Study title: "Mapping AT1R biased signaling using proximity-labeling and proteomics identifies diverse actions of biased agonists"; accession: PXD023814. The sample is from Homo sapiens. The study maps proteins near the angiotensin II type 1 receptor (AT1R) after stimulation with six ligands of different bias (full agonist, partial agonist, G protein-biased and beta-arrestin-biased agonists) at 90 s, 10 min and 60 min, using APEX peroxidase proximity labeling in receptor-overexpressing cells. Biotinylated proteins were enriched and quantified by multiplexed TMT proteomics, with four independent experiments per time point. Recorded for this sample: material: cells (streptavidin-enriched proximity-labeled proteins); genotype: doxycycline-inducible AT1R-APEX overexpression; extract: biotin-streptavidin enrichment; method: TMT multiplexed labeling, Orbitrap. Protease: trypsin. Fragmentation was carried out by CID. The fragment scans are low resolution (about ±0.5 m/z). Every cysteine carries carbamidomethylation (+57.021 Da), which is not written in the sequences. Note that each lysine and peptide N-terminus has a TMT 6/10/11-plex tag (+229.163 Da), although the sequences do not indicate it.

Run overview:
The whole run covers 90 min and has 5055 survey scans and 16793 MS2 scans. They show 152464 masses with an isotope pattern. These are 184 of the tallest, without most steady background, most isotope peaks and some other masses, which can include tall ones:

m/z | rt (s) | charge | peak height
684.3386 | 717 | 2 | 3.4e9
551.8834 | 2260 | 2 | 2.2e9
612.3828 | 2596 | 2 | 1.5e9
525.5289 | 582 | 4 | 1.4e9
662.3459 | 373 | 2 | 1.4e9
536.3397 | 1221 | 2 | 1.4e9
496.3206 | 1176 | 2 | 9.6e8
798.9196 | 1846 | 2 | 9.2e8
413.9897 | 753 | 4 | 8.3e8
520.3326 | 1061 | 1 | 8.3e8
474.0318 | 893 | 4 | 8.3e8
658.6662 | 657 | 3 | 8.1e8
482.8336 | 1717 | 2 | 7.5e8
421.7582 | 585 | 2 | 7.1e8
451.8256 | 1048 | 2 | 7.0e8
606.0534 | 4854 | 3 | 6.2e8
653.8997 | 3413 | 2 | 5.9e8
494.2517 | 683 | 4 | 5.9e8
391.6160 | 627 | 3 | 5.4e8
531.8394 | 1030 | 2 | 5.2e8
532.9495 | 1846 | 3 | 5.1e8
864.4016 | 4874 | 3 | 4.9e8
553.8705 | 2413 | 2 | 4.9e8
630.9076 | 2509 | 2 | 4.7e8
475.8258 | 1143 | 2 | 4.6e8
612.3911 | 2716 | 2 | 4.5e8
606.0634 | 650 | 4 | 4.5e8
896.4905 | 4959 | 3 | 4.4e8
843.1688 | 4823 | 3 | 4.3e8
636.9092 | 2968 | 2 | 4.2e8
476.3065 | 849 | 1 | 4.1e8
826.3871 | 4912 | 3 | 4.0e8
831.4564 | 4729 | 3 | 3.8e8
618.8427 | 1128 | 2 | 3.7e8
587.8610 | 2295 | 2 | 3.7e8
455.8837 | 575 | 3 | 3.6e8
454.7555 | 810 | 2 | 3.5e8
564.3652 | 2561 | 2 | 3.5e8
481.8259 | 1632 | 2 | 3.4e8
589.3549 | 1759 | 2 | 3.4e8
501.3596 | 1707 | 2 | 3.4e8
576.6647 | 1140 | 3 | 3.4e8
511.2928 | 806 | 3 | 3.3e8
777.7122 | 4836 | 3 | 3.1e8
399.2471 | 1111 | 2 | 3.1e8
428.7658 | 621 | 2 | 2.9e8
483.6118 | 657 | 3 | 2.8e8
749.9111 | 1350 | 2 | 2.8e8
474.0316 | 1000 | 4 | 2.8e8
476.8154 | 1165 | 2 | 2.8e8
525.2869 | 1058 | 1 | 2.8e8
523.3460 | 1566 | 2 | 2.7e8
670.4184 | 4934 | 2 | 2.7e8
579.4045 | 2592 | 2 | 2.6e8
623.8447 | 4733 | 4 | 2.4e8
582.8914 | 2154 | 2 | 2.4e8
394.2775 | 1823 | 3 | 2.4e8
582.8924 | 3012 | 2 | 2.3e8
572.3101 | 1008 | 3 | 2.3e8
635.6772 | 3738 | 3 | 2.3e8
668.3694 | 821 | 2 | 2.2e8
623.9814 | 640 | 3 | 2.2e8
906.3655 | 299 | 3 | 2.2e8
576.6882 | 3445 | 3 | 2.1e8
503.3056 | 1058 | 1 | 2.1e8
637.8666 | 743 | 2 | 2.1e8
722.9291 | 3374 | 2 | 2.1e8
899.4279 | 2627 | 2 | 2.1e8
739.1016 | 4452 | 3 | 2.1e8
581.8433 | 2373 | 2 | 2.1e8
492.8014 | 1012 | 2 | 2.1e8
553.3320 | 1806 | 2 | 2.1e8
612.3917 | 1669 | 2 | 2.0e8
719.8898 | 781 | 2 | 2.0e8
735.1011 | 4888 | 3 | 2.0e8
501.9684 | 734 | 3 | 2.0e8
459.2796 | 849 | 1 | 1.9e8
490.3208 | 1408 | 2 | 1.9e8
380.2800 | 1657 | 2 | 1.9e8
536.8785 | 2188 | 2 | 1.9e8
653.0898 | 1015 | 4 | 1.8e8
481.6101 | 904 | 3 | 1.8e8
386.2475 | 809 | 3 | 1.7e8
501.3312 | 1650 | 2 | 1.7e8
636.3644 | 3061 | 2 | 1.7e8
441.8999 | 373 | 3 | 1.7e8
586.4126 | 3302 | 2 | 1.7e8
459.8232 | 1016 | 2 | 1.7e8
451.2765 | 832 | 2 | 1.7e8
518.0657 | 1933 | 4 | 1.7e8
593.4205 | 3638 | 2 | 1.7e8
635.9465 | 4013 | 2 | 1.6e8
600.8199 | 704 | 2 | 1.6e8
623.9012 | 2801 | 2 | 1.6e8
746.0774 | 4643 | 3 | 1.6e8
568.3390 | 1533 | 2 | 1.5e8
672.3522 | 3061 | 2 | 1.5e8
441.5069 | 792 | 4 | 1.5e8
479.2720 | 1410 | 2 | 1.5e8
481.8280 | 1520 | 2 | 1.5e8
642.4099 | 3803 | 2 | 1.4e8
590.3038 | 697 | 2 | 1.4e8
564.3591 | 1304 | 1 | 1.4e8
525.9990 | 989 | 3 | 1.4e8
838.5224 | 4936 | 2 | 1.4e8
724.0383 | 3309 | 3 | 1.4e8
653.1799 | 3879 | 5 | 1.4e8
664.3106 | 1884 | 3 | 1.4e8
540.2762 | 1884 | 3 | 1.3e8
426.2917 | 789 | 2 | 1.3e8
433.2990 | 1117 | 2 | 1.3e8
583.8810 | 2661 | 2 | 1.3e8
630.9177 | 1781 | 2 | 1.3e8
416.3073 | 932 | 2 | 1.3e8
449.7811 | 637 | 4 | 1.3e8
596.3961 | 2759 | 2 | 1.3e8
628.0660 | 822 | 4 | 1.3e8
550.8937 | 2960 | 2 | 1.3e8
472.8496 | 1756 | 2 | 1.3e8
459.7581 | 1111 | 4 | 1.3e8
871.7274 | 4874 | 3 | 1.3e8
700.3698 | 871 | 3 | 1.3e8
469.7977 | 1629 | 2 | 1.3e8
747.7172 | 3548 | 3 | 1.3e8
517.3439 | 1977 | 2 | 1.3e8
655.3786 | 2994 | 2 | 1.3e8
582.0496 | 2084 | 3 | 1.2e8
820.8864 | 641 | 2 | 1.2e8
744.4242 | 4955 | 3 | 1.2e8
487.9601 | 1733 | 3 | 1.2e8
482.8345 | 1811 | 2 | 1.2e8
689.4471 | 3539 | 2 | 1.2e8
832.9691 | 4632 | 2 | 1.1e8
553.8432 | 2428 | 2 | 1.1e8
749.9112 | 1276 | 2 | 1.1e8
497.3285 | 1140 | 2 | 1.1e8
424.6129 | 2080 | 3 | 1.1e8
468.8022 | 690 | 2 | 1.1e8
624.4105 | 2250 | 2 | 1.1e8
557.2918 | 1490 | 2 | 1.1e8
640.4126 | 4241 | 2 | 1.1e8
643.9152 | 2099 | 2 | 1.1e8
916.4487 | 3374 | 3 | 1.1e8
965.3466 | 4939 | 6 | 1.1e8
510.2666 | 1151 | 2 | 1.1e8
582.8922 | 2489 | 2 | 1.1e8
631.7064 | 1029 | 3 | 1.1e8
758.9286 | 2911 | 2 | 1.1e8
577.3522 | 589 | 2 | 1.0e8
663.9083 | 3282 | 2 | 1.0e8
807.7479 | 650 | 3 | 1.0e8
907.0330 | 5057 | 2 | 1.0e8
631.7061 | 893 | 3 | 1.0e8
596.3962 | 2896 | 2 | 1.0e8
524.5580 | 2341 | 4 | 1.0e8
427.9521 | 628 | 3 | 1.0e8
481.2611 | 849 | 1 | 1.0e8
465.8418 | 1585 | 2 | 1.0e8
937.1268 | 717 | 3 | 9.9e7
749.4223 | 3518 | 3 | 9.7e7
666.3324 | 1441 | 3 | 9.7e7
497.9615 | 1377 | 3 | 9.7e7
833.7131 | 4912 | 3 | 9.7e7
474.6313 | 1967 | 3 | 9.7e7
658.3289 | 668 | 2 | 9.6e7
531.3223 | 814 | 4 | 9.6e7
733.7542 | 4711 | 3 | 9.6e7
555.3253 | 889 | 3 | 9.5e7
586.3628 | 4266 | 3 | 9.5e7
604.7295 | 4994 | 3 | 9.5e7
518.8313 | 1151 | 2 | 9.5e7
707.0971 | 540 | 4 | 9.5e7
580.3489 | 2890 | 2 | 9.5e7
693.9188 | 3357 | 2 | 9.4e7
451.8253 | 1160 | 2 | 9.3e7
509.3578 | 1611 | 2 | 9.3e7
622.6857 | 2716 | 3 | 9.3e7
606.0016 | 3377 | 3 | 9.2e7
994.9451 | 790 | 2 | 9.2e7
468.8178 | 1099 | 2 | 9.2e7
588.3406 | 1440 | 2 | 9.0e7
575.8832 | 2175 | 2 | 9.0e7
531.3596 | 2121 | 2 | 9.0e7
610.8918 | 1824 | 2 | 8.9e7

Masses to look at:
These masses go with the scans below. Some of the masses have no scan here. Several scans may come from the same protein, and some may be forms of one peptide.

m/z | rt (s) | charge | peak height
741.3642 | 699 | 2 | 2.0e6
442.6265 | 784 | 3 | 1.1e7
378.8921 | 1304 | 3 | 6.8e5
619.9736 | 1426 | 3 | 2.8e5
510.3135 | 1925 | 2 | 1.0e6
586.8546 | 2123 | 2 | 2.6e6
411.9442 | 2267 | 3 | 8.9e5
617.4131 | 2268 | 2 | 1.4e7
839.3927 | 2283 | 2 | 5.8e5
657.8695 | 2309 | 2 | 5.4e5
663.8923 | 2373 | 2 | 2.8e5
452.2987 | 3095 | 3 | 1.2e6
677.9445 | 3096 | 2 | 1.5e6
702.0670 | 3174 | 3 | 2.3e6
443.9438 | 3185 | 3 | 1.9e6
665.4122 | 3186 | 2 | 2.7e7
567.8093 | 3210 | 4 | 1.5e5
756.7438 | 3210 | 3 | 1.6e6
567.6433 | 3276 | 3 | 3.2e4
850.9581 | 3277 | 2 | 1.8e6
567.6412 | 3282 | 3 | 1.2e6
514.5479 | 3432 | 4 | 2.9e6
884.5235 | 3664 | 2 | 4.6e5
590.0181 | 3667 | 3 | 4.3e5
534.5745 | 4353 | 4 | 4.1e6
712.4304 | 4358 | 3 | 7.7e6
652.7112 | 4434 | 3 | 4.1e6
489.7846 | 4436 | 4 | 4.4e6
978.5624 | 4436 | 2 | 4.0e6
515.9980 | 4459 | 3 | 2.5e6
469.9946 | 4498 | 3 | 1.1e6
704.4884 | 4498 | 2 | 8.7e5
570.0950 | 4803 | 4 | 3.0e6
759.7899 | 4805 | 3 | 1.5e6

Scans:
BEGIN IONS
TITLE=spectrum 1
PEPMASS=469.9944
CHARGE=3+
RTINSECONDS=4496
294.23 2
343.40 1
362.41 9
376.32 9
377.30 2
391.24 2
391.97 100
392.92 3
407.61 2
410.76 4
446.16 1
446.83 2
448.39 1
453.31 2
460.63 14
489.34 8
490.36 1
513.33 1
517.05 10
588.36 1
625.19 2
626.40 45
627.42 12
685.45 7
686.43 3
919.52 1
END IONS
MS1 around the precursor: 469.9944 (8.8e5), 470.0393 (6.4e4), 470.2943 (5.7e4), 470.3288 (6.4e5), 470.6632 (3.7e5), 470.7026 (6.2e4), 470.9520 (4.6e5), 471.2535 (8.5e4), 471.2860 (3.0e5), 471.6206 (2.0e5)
Annotated peaks:
362.41 b5^2
376.32 y1
377.30 y1 iso1
391.97 y5^2
410.76 b6^2
460.63 b7^2
489.34 y2
490.36 y2 iso1
513.33 b3
517.05 b8^2
626.40 b4
627.42 b4 iso1
685.45 y4
686.43 y4 iso1
Assignment: VALLPPVLK
Conf.: confident

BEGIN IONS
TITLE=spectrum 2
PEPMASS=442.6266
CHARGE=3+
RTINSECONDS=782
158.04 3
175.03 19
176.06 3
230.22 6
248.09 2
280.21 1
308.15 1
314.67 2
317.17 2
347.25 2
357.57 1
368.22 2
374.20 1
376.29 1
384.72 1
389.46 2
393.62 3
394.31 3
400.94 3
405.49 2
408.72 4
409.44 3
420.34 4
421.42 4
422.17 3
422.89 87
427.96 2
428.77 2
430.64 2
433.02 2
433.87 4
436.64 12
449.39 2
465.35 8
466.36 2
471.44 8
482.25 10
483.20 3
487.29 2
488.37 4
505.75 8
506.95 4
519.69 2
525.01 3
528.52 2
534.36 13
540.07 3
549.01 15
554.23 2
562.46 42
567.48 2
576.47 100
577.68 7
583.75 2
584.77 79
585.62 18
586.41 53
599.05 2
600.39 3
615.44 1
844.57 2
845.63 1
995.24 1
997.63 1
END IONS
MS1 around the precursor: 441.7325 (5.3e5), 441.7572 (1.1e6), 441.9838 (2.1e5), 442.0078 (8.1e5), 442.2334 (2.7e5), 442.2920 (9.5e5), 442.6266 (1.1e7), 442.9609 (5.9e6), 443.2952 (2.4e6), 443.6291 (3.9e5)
Annotated peaks:
158.04 y1-NH3
175.03 y1
368.22 y3-NH3
420.34 y5^2
422.89 b4^2
436.64 precursor-H2O^3
465.35 y4-NH3
466.36 y4-NH3 iso1
471.44 b5^2
482.25 y4
483.20 y4 iso1
487.29 b3
576.47 b7^2
Assignment: SGLKPPLR
Conf.: confident

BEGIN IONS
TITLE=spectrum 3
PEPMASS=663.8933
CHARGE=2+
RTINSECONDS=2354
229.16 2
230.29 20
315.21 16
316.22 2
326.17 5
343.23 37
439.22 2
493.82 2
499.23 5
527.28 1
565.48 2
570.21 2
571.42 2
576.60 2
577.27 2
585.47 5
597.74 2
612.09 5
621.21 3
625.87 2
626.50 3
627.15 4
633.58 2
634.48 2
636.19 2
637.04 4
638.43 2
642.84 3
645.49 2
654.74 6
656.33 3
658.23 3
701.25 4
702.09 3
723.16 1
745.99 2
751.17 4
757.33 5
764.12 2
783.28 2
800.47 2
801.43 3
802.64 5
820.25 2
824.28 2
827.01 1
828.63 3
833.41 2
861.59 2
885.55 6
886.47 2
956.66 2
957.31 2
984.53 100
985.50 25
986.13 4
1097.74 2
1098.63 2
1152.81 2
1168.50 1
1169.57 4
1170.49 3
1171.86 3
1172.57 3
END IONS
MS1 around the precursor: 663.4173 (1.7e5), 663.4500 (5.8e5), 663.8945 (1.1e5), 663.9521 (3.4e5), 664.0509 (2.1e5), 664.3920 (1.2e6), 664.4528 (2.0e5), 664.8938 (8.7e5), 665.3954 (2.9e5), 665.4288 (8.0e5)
Annotated peaks:
315.21 a1
326.17 y3-NH3
343.23 b1 or y3
570.21 y6
626.50 b4
701.25 y7
757.33 b5
885.55 b7
886.47 b7 iso1
984.53 y10
985.50 y10 iso1
Assignment: LPSVMAGVPAR
Conf.: confident

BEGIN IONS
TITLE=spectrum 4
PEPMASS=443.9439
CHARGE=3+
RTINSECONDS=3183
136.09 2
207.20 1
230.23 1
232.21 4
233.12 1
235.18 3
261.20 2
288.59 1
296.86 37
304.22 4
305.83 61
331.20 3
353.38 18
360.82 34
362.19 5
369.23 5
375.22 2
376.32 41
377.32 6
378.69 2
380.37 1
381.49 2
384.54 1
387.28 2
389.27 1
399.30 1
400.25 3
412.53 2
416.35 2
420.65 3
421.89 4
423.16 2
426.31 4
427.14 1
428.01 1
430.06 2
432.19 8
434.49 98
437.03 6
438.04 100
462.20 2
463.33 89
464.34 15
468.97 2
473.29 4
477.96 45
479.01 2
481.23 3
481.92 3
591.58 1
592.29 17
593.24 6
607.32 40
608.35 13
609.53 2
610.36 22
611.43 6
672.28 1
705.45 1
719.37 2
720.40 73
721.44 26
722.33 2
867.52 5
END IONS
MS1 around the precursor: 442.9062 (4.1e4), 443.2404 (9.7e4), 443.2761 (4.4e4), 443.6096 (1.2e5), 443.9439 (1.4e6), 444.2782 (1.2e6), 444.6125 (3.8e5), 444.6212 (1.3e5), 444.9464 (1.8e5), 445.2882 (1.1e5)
Annotated peaks:
232.21 y2^2
305.83 y3^2
331.20 b1
353.38 y4-H2O^2
360.82 b4^2
362.19 y4^2
376.32 y1
377.32 y1 iso1
416.35 a2
426.31 b2-H2O
427.14 b2-H2O iso1
434.49 b5^2
438.04 precursor-H2O^3
463.33 y2
464.34 y2 iso1
477.96 b6^2
592.29 y3-H2O
593.24 y3-H2O iso1
607.32 b3
608.35 b3 iso1
610.36 y3
611.43 y3 iso1
720.40 b4
721.44 b4 iso1
867.52 b5
Assignment: TIYLFSK
Conf.: confident

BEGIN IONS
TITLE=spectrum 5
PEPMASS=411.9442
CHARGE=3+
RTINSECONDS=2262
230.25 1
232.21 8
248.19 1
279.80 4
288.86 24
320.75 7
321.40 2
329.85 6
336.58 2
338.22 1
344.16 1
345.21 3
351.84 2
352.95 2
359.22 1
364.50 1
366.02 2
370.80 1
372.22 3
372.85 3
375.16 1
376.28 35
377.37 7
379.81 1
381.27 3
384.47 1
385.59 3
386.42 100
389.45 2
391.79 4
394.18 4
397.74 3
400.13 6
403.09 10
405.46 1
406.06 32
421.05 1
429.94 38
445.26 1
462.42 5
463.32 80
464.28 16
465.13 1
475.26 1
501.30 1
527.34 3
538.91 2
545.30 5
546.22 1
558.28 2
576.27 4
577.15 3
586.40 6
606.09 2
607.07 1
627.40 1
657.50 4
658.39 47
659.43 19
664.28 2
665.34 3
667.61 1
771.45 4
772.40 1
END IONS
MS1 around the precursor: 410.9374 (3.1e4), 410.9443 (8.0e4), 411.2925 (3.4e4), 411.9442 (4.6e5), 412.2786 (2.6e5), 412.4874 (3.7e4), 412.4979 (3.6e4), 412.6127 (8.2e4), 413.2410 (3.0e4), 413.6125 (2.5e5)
Annotated peaks:
232.21 y2^2
288.86 y3^2
329.85 b4^2
345.21 y4^2
376.28 y1
386.42 b5^2
406.06 precursor-H2O^3
429.94 b6^2
463.32 y2
464.28 y2 iso1
527.34 b3-H2O
545.30 b3
546.22 b3 iso1
576.27 y3
658.39 b4
659.43 b4 iso1
771.45 b5
772.40 b5 iso1
Assignment: TLTLISK
Conf.: fairly confident

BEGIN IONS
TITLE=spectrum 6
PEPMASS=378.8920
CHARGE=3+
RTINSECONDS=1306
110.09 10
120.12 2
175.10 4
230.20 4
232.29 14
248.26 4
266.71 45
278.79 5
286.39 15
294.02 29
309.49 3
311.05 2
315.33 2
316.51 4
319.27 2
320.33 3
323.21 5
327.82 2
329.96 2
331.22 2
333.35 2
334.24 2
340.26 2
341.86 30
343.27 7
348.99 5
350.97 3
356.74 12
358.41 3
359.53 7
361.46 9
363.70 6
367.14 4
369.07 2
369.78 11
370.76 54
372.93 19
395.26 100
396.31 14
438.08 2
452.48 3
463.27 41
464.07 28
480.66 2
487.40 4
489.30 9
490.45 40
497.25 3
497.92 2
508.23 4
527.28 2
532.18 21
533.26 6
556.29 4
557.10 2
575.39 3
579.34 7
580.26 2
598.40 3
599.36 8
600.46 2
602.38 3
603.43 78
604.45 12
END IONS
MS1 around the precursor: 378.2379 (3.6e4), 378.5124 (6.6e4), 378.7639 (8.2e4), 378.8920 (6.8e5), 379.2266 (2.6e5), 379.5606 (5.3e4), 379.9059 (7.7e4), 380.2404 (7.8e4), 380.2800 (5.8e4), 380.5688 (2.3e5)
Annotated peaks:
110.09 immonium H
175.10 y1
232.29 y2
266.71 y4^2
323.21 y5^2
343.27 b1
370.76 b4^2
372.93 precursor-H2O^3
395.26 y3
396.31 y3 iso1
452.48 b5^2
490.45 b2
532.18 y4
533.26 y4 iso1
603.43 b3
604.45 b3 iso1
Assignment: LFLHYGR
Conf.: confident

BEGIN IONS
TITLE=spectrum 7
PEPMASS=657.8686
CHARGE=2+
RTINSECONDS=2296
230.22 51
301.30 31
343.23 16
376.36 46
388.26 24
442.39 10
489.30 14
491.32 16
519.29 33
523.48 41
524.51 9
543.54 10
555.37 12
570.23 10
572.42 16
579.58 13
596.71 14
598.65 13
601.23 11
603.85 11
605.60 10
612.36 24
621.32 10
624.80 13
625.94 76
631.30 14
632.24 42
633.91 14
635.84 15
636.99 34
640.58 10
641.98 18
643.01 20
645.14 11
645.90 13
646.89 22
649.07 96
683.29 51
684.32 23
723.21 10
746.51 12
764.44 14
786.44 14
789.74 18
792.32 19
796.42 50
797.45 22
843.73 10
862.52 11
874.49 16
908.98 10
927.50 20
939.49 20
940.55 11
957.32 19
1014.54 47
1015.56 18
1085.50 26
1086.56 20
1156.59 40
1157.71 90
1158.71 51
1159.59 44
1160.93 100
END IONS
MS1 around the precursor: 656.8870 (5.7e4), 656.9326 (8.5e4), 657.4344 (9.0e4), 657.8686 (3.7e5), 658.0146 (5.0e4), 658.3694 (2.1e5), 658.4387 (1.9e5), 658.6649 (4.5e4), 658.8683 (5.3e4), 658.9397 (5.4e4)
Annotated peaks:
301.30 b1
376.36 y1
388.26 b2
491.32 a3
519.29 b3
523.48 y2
524.51 y2 iso1
632.24 b4
649.07 precursor-H2O^2
683.29 y3
684.32 y3 iso1
764.44 a5
792.32 b5
796.42 y4
797.45 y4 iso1
927.50 y5
939.49 b6
940.55 b6 iso1
1014.54 y6
1015.56 y6 iso1
Assignment: ASMLCFK
Conf.: confident

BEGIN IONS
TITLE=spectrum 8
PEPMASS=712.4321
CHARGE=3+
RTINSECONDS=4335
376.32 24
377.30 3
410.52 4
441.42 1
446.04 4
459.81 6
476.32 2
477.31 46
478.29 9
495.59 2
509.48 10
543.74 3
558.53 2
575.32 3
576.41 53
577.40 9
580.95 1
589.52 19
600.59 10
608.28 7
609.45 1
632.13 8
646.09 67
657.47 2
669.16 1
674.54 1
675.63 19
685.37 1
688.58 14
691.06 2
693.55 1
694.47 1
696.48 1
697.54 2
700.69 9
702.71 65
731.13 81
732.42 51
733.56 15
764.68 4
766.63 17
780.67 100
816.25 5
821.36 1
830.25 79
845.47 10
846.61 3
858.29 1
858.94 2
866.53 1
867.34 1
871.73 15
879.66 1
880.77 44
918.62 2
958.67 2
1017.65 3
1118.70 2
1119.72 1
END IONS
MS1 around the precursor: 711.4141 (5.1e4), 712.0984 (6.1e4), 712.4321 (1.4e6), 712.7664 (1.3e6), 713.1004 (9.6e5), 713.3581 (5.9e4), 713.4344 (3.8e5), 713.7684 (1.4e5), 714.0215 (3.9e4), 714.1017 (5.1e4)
Annotated peaks:
376.32 y1
377.30 y1 iso1
410.52 b5^2
459.81 b6^2
477.31 y2
478.29 y2 iso1
509.48 b7^2
576.41 y3
577.40 y3 iso1
589.52 b8^2
600.59 y9-H2O^2
608.28 b3
609.45 b3 iso1
646.09 b9^2
675.63 y4
702.71 b10^2
731.13 b11^2
732.42 y5
733.56 y5 iso1
764.68 y12^2
780.67 b12^2
830.25 b13^2
845.47 y6
846.61 y6 iso1
871.73 b14-H2O^2
880.77 b14^2
958.67 y7
1017.65 b7
1118.70 y8
1119.72 y8 iso1
Assignment: LQHPNVVCLLGVVTK
Conf.: confident

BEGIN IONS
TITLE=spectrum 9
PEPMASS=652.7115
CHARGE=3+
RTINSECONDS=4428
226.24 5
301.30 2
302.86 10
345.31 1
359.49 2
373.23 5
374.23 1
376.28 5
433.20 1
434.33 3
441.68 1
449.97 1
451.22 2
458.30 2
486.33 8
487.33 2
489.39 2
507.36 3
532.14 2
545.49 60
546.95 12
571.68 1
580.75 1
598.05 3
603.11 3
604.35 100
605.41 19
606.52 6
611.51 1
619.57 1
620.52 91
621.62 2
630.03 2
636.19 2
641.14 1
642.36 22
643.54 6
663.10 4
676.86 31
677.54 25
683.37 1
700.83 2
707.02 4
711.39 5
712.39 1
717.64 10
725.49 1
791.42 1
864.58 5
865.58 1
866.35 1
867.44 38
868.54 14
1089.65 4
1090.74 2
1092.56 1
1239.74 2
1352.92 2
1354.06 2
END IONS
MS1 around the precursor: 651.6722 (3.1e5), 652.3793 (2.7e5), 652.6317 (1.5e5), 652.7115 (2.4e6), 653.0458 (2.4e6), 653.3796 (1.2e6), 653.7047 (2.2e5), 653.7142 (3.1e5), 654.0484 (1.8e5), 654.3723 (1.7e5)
Annotated peaks:
302.86 y3^2
376.28 y1
434.33 b6^2
507.36 y2
545.49 y7^2
546.95 b8^2
604.35 y3
605.41 y3 iso1
620.52 b9^2
642.36 b4
643.54 b4 iso1
676.86 b10^2
711.39 a5
717.64 y4
864.58 y5
865.58 y5 iso1
867.44 b6
868.54 b6 iso1
1089.65 y7
1090.74 y7 iso1
1092.56 b8
1352.92 b10
1354.06 b10 iso1
Assignment: APPFPQPQFIPMK
Conf.: confident

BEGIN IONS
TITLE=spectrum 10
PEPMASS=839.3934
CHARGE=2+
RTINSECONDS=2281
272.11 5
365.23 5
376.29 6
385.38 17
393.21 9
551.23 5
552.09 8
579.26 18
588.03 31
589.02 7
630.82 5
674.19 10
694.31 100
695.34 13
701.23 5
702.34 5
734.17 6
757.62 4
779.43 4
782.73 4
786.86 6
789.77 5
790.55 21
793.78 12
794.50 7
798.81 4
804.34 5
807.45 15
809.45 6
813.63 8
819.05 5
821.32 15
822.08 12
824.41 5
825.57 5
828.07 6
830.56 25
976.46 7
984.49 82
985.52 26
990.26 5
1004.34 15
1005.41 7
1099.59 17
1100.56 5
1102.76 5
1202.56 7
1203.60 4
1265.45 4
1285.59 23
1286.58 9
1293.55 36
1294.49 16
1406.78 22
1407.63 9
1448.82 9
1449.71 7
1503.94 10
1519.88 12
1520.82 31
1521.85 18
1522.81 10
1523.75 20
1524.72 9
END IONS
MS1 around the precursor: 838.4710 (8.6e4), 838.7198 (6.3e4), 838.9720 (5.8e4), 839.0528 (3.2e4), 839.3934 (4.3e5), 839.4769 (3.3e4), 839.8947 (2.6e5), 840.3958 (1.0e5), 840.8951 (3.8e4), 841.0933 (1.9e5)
Annotated peaks:
272.11 y2
365.23 a1
385.38 y3
393.21 b1
551.23 a3
579.26 b3
674.19 y5
694.31 b4
695.34 b4 iso1
830.56 precursor-H2O^2
976.46 a6
984.49 y7
985.52 y7 iso1
1004.34 b6
1005.41 b6 iso1
1099.59 y8
1100.56 y8 iso1
1285.59 y10
1286.58 y10 iso1
1293.55 b8
1294.49 b8 iso1
1406.78 b9
1407.63 b9 iso1
1503.94 b10
Assignment: YGEDFYCEIPR
Conf.: confident

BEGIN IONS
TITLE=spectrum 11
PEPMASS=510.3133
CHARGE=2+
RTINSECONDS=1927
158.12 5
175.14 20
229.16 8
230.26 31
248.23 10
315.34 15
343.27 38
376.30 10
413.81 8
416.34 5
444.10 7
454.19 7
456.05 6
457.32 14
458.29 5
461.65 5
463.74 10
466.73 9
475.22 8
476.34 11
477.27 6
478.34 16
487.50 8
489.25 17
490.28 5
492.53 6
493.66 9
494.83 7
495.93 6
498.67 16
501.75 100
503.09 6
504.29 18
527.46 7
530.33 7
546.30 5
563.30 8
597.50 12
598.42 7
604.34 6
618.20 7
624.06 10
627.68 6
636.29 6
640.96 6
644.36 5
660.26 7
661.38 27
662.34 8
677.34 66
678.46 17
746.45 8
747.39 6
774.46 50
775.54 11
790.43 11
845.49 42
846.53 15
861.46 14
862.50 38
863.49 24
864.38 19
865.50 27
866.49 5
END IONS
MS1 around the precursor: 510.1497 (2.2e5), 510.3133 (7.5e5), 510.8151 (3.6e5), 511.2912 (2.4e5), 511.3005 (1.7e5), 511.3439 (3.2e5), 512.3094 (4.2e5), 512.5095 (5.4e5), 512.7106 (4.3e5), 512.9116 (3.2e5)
Annotated peaks:
158.12 y1-NH3
175.14 y1
229.16 y2-NH3
315.34 a1
343.27 b1
416.34 y4
457.32 b2
458.29 b2 iso1
501.75 precursor-H2O^2
546.30 y5-NH3
563.30 y5
604.34 b3
644.36 b4-NH3
660.26 y6-NH3
661.38 b4
662.34 b4 iso1
677.34 y6
678.46 y6 iso1
746.45 a5
774.46 b5
775.54 b5 iso1
845.49 b6
846.53 b6 iso1
Assignment: LNFGLAR
Conf.: fairly confident

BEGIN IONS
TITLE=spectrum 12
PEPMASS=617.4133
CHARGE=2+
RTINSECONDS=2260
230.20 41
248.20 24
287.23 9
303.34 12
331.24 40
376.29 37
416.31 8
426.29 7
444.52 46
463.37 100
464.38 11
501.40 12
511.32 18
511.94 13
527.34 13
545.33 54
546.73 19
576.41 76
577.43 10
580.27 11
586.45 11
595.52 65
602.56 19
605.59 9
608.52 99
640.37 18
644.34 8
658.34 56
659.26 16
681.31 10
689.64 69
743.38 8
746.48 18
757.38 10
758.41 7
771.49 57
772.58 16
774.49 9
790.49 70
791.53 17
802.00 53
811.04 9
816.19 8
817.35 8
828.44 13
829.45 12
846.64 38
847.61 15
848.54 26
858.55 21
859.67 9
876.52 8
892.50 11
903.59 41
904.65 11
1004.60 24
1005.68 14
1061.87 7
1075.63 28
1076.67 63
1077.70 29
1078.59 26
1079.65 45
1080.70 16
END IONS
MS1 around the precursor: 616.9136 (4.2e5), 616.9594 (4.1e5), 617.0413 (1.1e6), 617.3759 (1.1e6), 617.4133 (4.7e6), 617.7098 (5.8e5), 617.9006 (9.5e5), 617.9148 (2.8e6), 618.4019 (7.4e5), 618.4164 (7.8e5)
Same neutral mass as scan 5, at another charge and at about the same time. Recurring here: that scan's b3, b4, b5, y1, y2 and y3.
Annotated peaks:
331.24 b1
376.29 y1
416.31 a2
426.29 b2-H2O
463.37 y2
464.38 y2 iso1
527.34 b3-H2O
545.33 b3
576.41 y3
577.43 y3 iso1
608.52 precursor-H2O^2
640.37 b4-H2O
658.34 b4
659.26 b4 iso1
689.64 y4
743.38 a5
771.49 b5
772.58 b5 iso1
790.49 y5
791.53 y5 iso1
858.55 b6
859.67 b6 iso1
903.59 y6
904.65 y6 iso1
Assignment: TLTLISK
Conf.: confident

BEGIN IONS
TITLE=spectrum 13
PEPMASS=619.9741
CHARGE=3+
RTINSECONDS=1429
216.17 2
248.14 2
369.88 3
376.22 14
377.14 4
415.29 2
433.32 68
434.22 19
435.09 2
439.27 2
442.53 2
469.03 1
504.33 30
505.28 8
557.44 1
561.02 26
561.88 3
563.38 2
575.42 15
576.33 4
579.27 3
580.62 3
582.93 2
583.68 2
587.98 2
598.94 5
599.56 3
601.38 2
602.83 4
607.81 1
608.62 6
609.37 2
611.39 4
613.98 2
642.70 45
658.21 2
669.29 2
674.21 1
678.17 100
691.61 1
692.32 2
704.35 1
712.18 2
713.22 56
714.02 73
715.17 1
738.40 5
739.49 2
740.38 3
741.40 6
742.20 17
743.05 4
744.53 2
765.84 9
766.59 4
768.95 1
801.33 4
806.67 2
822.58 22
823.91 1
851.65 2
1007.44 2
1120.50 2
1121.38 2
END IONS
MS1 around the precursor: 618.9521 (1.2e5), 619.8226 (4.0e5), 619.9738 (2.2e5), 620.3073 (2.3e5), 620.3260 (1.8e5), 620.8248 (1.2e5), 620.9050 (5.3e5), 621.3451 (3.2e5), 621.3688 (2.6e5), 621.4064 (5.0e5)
Annotated peaks:
369.88 y5^2
376.22 y1
377.14 y1 iso1
415.29 y2-H2O
433.32 y2
434.22 y2 iso1
504.33 y3
505.28 y3 iso1
561.02 b7^2
575.42 y4
576.33 y4 iso1
642.70 b8^2
678.17 b9^2
713.22 b10^2
738.40 y5
739.49 y5 iso1
742.20 b11^2
851.65 y6
1007.44 b6
1120.50 b7
1121.38 b7 iso1
Assignment: CCCPEALYAAGK
Conf.: confident

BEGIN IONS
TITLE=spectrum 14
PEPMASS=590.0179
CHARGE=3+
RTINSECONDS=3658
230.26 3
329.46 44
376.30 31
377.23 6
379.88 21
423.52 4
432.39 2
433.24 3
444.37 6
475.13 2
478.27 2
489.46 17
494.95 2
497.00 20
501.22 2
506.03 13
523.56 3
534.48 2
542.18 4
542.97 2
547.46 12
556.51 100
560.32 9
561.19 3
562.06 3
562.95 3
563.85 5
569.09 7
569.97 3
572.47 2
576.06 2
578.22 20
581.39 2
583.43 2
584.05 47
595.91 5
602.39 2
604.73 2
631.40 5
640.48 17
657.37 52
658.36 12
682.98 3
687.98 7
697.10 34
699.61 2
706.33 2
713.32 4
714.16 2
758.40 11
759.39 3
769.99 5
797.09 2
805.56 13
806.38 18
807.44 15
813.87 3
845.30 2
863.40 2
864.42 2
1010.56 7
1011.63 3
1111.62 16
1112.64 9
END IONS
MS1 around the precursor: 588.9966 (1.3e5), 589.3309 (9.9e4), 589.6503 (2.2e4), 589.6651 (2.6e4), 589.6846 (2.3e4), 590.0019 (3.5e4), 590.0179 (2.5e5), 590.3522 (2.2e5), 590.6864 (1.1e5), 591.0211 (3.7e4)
Annotated peaks:
329.46 y4^2
376.30 y1
377.23 y1 iso1
379.88 y5^2
432.39 b6^2
489.46 y2
497.00 b7-H2O^2
506.03 b7^2
547.46 b8-H2O^2
556.51 b8^2
560.32 y3
561.19 y3 iso1
584.05 precursor-H2O^3
640.48 b10^2 or y4-NH3
657.37 y4
658.36 y4 iso1
697.10 b11^2
758.40 y5
759.39 y5 iso1
863.40 b6
1010.56 b7
1011.63 b7 iso1
1111.62 b8
1112.64 b8 iso1
Assignment: TAVFNTFTPAIK
Conf.: confident

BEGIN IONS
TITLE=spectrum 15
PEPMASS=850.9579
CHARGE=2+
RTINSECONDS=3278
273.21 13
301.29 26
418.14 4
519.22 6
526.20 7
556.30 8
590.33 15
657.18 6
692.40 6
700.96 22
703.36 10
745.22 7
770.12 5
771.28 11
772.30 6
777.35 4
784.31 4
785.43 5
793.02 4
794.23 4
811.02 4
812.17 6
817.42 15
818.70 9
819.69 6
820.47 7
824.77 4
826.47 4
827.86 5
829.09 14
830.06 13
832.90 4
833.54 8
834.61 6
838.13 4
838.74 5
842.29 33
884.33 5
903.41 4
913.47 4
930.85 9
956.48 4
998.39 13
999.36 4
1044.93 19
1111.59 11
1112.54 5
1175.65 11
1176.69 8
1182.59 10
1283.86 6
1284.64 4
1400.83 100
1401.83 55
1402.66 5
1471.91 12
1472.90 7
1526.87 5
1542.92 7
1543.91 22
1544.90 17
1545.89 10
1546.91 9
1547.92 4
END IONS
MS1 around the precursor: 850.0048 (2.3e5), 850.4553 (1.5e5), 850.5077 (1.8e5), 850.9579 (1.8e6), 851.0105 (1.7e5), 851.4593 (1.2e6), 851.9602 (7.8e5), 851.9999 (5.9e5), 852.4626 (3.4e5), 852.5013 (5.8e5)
Annotated peaks:
273.21 a1
301.29 b1
418.14 y3
519.22 y4
526.20 b3
590.33 y5
657.18 b4
700.96 y12^2
703.36 y6
771.28 b5
772.30 b5 iso1
817.42 y7
842.29 precursor-H2O^2
884.33 b6
913.47 y8-NH3
998.39 b7
999.36 b7 iso1
1111.59 b8
1112.54 b8 iso1
1175.65 y10
1176.69 y10 iso1
1182.59 b9
1283.86 b10
1400.83 y12
1401.83 y12 iso1
1526.87 b12
Assignment: APQMNINIATWGR
Conf.: confident

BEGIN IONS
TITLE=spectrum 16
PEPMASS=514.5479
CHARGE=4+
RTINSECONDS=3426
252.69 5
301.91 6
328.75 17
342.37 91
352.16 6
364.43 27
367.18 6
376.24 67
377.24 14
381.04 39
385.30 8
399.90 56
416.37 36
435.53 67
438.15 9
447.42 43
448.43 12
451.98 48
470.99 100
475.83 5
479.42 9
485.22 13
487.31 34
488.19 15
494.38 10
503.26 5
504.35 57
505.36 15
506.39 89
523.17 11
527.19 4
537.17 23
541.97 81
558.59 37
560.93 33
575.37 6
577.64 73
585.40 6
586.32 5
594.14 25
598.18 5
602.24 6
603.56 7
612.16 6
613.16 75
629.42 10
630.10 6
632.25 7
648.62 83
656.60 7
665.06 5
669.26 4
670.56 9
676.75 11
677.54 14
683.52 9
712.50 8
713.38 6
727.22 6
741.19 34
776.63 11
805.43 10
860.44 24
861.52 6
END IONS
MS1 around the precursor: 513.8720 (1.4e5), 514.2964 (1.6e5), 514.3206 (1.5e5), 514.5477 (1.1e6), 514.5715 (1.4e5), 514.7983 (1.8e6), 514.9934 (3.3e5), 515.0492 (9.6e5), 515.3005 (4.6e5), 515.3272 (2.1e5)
Annotated peaks:
252.69 y3^2
364.43 b7^2
376.24 y1
377.24 y1 iso1
416.37 y8^2
447.42 y2
448.43 y2 iso1
451.98 y9^2
487.31 y10^2 or y3-NH3
504.35 y3
505.36 y3 iso1
506.39 b11^2
523.17 y11^2
541.97 b12^2
558.59 y12^2
575.37 y4
577.64 b13^2
585.40 b5
594.14 y13^2
613.16 b14^2
629.42 y14^2
648.62 b15^2
665.06 y15^2
676.75 b16^2
712.50 b17^2
741.19 b18^2
776.63 b19^2
805.43 b20^2
Assignment: AAAAAAAAAAAAAAAGAGAGAK
Conf.: confident

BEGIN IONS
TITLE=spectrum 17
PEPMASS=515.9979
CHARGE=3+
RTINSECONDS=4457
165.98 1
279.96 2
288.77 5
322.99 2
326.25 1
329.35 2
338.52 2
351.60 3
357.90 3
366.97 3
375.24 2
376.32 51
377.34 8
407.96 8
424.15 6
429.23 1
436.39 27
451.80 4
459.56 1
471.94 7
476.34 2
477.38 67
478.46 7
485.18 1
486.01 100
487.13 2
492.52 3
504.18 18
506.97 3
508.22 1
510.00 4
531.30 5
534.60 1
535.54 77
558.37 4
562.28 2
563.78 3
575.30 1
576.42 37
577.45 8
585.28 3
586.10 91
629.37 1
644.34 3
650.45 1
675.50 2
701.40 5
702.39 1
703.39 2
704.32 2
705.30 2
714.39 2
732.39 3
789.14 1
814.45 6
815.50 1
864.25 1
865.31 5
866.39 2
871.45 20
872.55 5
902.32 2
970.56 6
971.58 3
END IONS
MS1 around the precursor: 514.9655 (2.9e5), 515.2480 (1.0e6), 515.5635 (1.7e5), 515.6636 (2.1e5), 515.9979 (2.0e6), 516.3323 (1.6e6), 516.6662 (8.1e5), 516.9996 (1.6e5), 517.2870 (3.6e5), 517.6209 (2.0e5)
Against scan 8, the neutral mass is about 589.30 Da lighter. Recurring here: that scan's y1, y2, y3 and y5. Moved by the same mass, divided by the ion's charge: scan 8's b10^2 to 407.96 (b5^2 here), b11^2 to 436.39 (b6^2 here), b12^2 to 486.01 (b7^2 here), b13^2 to 535.54 (b8^2 here), b14^2 to 586.10 (b9^2 here).
Annotated peaks:
288.77 y3^2
366.97 y5^2
376.32 y1
377.34 y1 iso1
407.96 b5^2
436.39 b6^2
477.38 y2
478.46 y2 iso1
486.01 b7^2
535.54 b8^2
558.37 y3-H2O
576.42 y3
577.45 y3 iso1
586.10 b9^2
701.40 b4
702.39 b4 iso1
732.39 y5
814.45 b5
815.50 b5 iso1
871.45 b6
872.55 b6 iso1
970.56 b7
971.58 b7 iso1
Assignment: VVCLLGVVTK
Conf.: confident

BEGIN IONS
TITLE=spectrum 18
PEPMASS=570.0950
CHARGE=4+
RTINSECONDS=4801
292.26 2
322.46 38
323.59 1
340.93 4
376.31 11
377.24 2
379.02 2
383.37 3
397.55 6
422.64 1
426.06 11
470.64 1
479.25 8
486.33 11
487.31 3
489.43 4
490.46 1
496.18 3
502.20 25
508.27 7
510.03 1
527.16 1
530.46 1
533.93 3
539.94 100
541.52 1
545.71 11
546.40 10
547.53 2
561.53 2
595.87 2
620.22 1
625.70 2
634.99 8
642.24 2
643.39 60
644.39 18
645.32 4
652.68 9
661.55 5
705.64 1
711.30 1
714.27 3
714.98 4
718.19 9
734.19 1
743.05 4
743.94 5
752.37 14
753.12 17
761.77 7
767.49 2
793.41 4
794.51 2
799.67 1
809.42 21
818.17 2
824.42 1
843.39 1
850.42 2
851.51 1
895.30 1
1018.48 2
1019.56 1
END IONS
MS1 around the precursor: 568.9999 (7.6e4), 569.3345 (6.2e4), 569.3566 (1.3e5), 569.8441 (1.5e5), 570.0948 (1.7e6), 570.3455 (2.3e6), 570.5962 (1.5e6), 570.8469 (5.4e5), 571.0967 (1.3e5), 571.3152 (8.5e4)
Annotated peaks:
322.46 y4^2
376.31 y1
377.24 y1 iso1
426.06 b6^2
486.33 b2
487.31 b2 iso1
489.43 y2
490.46 y2 iso1
546.40 y3
547.53 y3 iso1
643.39 y4
644.39 y4 iso1
652.68 b11-H2O^2
661.55 b11^2
718.19 b12^2
743.05 y13^2
752.37 b13-H2O^2
793.41 b5
794.51 b5 iso1
850.42 b6
851.51 b6 iso1
Assignment: QQPPLGPSSSLLSLPGLK
Conf.: confident

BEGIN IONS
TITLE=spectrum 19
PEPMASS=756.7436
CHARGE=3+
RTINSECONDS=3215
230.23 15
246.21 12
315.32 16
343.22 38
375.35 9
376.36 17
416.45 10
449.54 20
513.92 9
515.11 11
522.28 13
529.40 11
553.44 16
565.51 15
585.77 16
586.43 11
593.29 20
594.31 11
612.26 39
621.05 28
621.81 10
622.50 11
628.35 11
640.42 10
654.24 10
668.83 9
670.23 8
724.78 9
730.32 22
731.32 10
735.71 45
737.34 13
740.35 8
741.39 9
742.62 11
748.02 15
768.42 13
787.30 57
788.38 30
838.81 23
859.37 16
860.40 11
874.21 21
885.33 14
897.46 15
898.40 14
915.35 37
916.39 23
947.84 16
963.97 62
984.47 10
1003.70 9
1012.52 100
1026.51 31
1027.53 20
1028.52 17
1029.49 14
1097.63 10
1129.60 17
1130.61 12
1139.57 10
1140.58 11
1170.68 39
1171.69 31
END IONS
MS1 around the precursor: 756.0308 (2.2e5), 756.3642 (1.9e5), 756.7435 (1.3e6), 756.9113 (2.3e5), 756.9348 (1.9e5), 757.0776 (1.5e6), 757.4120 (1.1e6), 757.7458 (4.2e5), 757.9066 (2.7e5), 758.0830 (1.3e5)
Annotated peaks:
246.21 y2
315.32 a1
343.22 b1
522.28 y4
553.44 b3
565.51 y10^2
593.29 y5
621.05 b9^2
640.42 b4
730.32 y6
731.32 y6 iso1
741.39 b11^2
768.42 b5
787.30 y7
788.38 y7 iso1
874.21 b14^2
897.46 b6
915.35 y8
916.39 y8 iso1
963.97 y17^2
1012.52 b16^2
1026.51 b7
1027.53 b7 iso1
1129.60 y10
1130.61 y10 iso1
1139.57 b8
Assignment: IPLSQEEITLQGHAFEAR
Conf.: confident

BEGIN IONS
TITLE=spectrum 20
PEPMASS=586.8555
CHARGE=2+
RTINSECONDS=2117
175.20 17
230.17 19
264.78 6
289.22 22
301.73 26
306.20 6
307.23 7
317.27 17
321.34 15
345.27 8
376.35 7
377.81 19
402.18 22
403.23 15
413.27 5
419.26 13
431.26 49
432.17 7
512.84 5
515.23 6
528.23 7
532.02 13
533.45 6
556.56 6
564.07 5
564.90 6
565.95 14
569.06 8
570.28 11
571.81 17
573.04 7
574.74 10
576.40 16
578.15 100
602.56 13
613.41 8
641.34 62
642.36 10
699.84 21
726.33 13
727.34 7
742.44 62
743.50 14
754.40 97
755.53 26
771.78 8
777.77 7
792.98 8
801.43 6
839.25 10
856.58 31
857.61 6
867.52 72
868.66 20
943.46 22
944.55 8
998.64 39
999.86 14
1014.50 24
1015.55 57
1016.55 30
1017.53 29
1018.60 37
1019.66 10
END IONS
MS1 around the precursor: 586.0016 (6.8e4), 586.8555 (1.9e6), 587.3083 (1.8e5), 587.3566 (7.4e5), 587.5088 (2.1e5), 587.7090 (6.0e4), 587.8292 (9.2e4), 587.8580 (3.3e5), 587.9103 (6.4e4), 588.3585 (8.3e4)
Annotated peaks:
175.20 y1
289.22 a1
306.20 y2
317.27 b1
402.18 y3-NH3
413.27 b2-H2O
419.26 y3
431.26 b2
432.17 b2 iso1
515.23 y4-NH3
528.23 b3
578.15 precursor-H2O^2
613.41 a4
641.34 b4
642.36 b4 iso1
742.44 y6
743.50 y6 iso1
754.40 b5
755.53 b5 iso1
856.58 y7
857.61 y7 iso1
867.52 b6
868.66 b6 iso1
998.64 b7
Assignment: SNPLILMR
Conf.: confident

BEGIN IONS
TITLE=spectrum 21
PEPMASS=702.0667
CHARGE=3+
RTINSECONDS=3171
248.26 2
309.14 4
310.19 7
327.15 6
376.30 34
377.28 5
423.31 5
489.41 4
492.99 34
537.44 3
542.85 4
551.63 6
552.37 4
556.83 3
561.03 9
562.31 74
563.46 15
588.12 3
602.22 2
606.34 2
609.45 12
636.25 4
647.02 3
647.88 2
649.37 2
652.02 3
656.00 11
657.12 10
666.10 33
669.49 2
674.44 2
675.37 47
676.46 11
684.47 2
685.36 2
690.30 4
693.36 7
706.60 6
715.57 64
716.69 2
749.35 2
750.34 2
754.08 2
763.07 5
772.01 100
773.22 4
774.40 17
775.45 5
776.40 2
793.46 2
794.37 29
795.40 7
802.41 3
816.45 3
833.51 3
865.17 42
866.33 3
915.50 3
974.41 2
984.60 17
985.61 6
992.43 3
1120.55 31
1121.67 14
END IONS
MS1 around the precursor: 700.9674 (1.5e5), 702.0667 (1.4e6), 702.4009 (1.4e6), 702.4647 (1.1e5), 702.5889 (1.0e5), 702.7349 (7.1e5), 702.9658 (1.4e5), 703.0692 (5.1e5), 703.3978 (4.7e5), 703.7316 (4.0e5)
Annotated peaks:
376.30 y1
377.28 y1 iso1
492.99 y6^2
556.83 y7^2
561.03 b8^2
562.31 y2
563.46 y2 iso1
606.34 b3
609.45 b9^2
656.00 y9^2
666.10 b10^2
675.37 y3
676.46 y3 iso1
693.36 b4
715.57 b11^2
772.01 b12^2
774.40 y4
775.45 y4 iso1
794.37 b5
795.40 b5 iso1
865.17 b13^2
974.41 b7-H2O
984.60 y6
985.61 y6 iso1
992.43 b7
1120.55 b8
1121.67 b8 iso1
Assignment: QM[+15.9949]TSTPTQPIVIWK
Conf.: confident

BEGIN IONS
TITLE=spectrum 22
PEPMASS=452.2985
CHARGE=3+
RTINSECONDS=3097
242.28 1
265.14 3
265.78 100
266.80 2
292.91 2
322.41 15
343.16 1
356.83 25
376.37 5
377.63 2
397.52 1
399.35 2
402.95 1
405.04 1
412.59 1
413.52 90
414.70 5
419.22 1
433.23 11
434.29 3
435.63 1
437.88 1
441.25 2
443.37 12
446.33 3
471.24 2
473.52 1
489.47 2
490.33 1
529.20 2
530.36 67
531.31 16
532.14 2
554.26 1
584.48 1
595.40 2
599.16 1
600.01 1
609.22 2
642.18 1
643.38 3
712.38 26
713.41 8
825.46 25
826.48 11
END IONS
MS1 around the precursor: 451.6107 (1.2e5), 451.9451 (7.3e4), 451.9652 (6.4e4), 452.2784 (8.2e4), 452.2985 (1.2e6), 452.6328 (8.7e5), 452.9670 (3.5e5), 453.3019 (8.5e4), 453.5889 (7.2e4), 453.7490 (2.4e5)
Annotated peaks:
265.78 y3^2
322.41 y4^2
356.83 b4^2
376.37 y1
413.52 b5^2
433.23 y2
434.29 y2 iso1
446.33 precursor-H2O^3
471.24 b2
530.36 y3
531.31 y3 iso1
643.38 y4
712.38 b4
713.41 b4 iso1
825.46 b5
826.48 b5 iso1
Assignment: IQLQLPGK
Conf.: confident

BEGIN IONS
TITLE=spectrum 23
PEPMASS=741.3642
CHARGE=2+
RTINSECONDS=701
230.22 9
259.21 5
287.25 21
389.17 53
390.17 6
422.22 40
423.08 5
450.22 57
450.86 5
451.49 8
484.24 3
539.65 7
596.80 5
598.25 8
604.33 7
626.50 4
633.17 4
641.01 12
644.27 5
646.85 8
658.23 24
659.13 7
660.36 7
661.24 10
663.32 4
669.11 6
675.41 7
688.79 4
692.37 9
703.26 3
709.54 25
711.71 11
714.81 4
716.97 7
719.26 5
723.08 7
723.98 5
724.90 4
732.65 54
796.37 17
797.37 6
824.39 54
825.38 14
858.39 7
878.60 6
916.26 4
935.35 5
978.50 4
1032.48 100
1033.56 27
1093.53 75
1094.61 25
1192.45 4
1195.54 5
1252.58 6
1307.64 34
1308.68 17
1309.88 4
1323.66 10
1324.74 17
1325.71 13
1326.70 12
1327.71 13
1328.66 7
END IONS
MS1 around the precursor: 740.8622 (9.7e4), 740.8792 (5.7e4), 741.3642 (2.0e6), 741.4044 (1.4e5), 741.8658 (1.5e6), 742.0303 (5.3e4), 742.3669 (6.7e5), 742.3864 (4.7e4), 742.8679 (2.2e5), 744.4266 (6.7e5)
Annotated peaks:
259.21 a1
287.25 b1
389.17 y3
390.17 y3 iso1
422.22 a2
450.22 b2
598.25 y11^2
604.33 b4
644.27 b5-NH3
658.23 y6
659.13 y6 iso1
661.24 b5
732.65 precursor-H2O^2
796.37 a6
824.39 b6
825.38 b6 iso1
935.35 y9
978.50 b8
1032.48 y10
1033.56 y10 iso1
1093.53 b9
1094.61 b9 iso1
1192.45 b10
1195.54 y11
1307.64 b11
1308.68 b11 iso1
Assignment: GYPGGYPGDVDR
Conf.: confident

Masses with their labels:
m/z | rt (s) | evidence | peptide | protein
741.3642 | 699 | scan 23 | GYPGGYPGDVDR | LSR
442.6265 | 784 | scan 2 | SGLKPPLR | TACC3
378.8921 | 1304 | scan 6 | LFLHYGR | RASA3
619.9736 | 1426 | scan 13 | CCCPEALYAAGK | LSR
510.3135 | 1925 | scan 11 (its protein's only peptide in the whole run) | LNFGLAR | TKFC (rests on one peptide)
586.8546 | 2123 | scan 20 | SNPLILMR | ROR2
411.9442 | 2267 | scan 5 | TLTLISK | RASA3 (or a close relative)
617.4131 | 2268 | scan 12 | TLTLISK | RASA3 (or a close relative)
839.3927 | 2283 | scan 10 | YGEDFYCEIPR | RASA3
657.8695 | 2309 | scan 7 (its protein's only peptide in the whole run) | ASMLCFK | AKAP5 (rests on one peptide)
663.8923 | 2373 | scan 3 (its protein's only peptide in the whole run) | LPSVMAGVPAR | WDR62 (rests on one peptide)
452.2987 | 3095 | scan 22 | IQLQLPGK | ARHGEF10
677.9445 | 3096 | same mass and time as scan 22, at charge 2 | IQLQLPGK | ARHGEF10
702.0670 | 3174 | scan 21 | QM[+15.9949]TSTPTQPIVIWK | LSR
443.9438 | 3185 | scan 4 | TIYLFSK | MCCC1
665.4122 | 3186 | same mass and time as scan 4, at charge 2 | TIYLFSK | MCCC1
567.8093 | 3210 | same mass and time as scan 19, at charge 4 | IPLSQEEITLQGHAFEAR | MCCC1
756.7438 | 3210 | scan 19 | IPLSQEEITLQGHAFEAR | MCCC1
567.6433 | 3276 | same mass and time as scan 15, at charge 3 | APQMNINIATWGR | PKN2
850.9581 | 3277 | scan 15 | APQMNINIATWGR | PKN2
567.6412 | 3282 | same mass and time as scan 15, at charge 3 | APQMNINIATWGR | PKN2
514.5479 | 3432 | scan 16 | AAAAAAAAAAAAAAAGAGAGAK | SLC12A2
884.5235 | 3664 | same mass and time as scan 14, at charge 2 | TAVFNTFTPAIK | ARHGEF10
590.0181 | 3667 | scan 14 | TAVFNTFTPAIK | ARHGEF10
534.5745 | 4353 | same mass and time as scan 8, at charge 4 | LQHPNVVCLLGVVTK | ROR2
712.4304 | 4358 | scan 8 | LQHPNVVCLLGVVTK | ROR2
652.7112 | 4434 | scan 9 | APPFPQPQFIPMK | ROR2
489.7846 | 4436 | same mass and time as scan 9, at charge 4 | APPFPQPQFIPMK | ROR2
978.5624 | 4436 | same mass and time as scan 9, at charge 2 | APPFPQPQFIPMK | ROR2
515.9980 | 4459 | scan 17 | VVCLLGVVTK | ROR2
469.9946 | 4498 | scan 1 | VALLPPVLK | CARMIL1
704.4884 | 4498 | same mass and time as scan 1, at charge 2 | VALLPPVLK | CARMIL1
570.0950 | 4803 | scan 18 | QQPPLGPSSSLLSLPGLK | TBC1D10B
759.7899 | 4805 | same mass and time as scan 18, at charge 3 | QQPPLGPSSSLLSLPGLK | TBC1D10B

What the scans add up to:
- Scans 4 and 19: 2 peptides of Methylcrotonoyl-CoA carboxylase subunit alpha, mitochondrial (MCCC1, Q96RQ3). These scans cover residues 368-385 and 617-623 of its 725 residues.
- Scans 5, 6, 10 and 12: 3 peptides of Ras GTPase-activating protein 3 (RASA3, Q14644). These scans cover residues 61-71, 341-347 and 511-517 of its 834 residues. 1 of the peptides could also come from a close relative.
- Scans 8, 9, 17 and 20: 4 peptides of Tyrosine-protein kinase transmembrane receptor ROR2 (ROR2, Q01974). These scans cover residues 273-280, 531-545 and 793-805 of its 943 residues.
- Scans 13, 21 and 23: 3 peptides of Lipolysis-stimulated lipoprotein receptor (LSR, Q86X29). These scans cover residues 114-127, 302-313 and 351-362 of its 649 residues.
- Scans 14 and 22: 2 peptides of Rho guanine nucleotide exchange factor 10 (ARHGEF10, O15013). These scans cover residues 811-818 and 829-840 of its 1369 residues.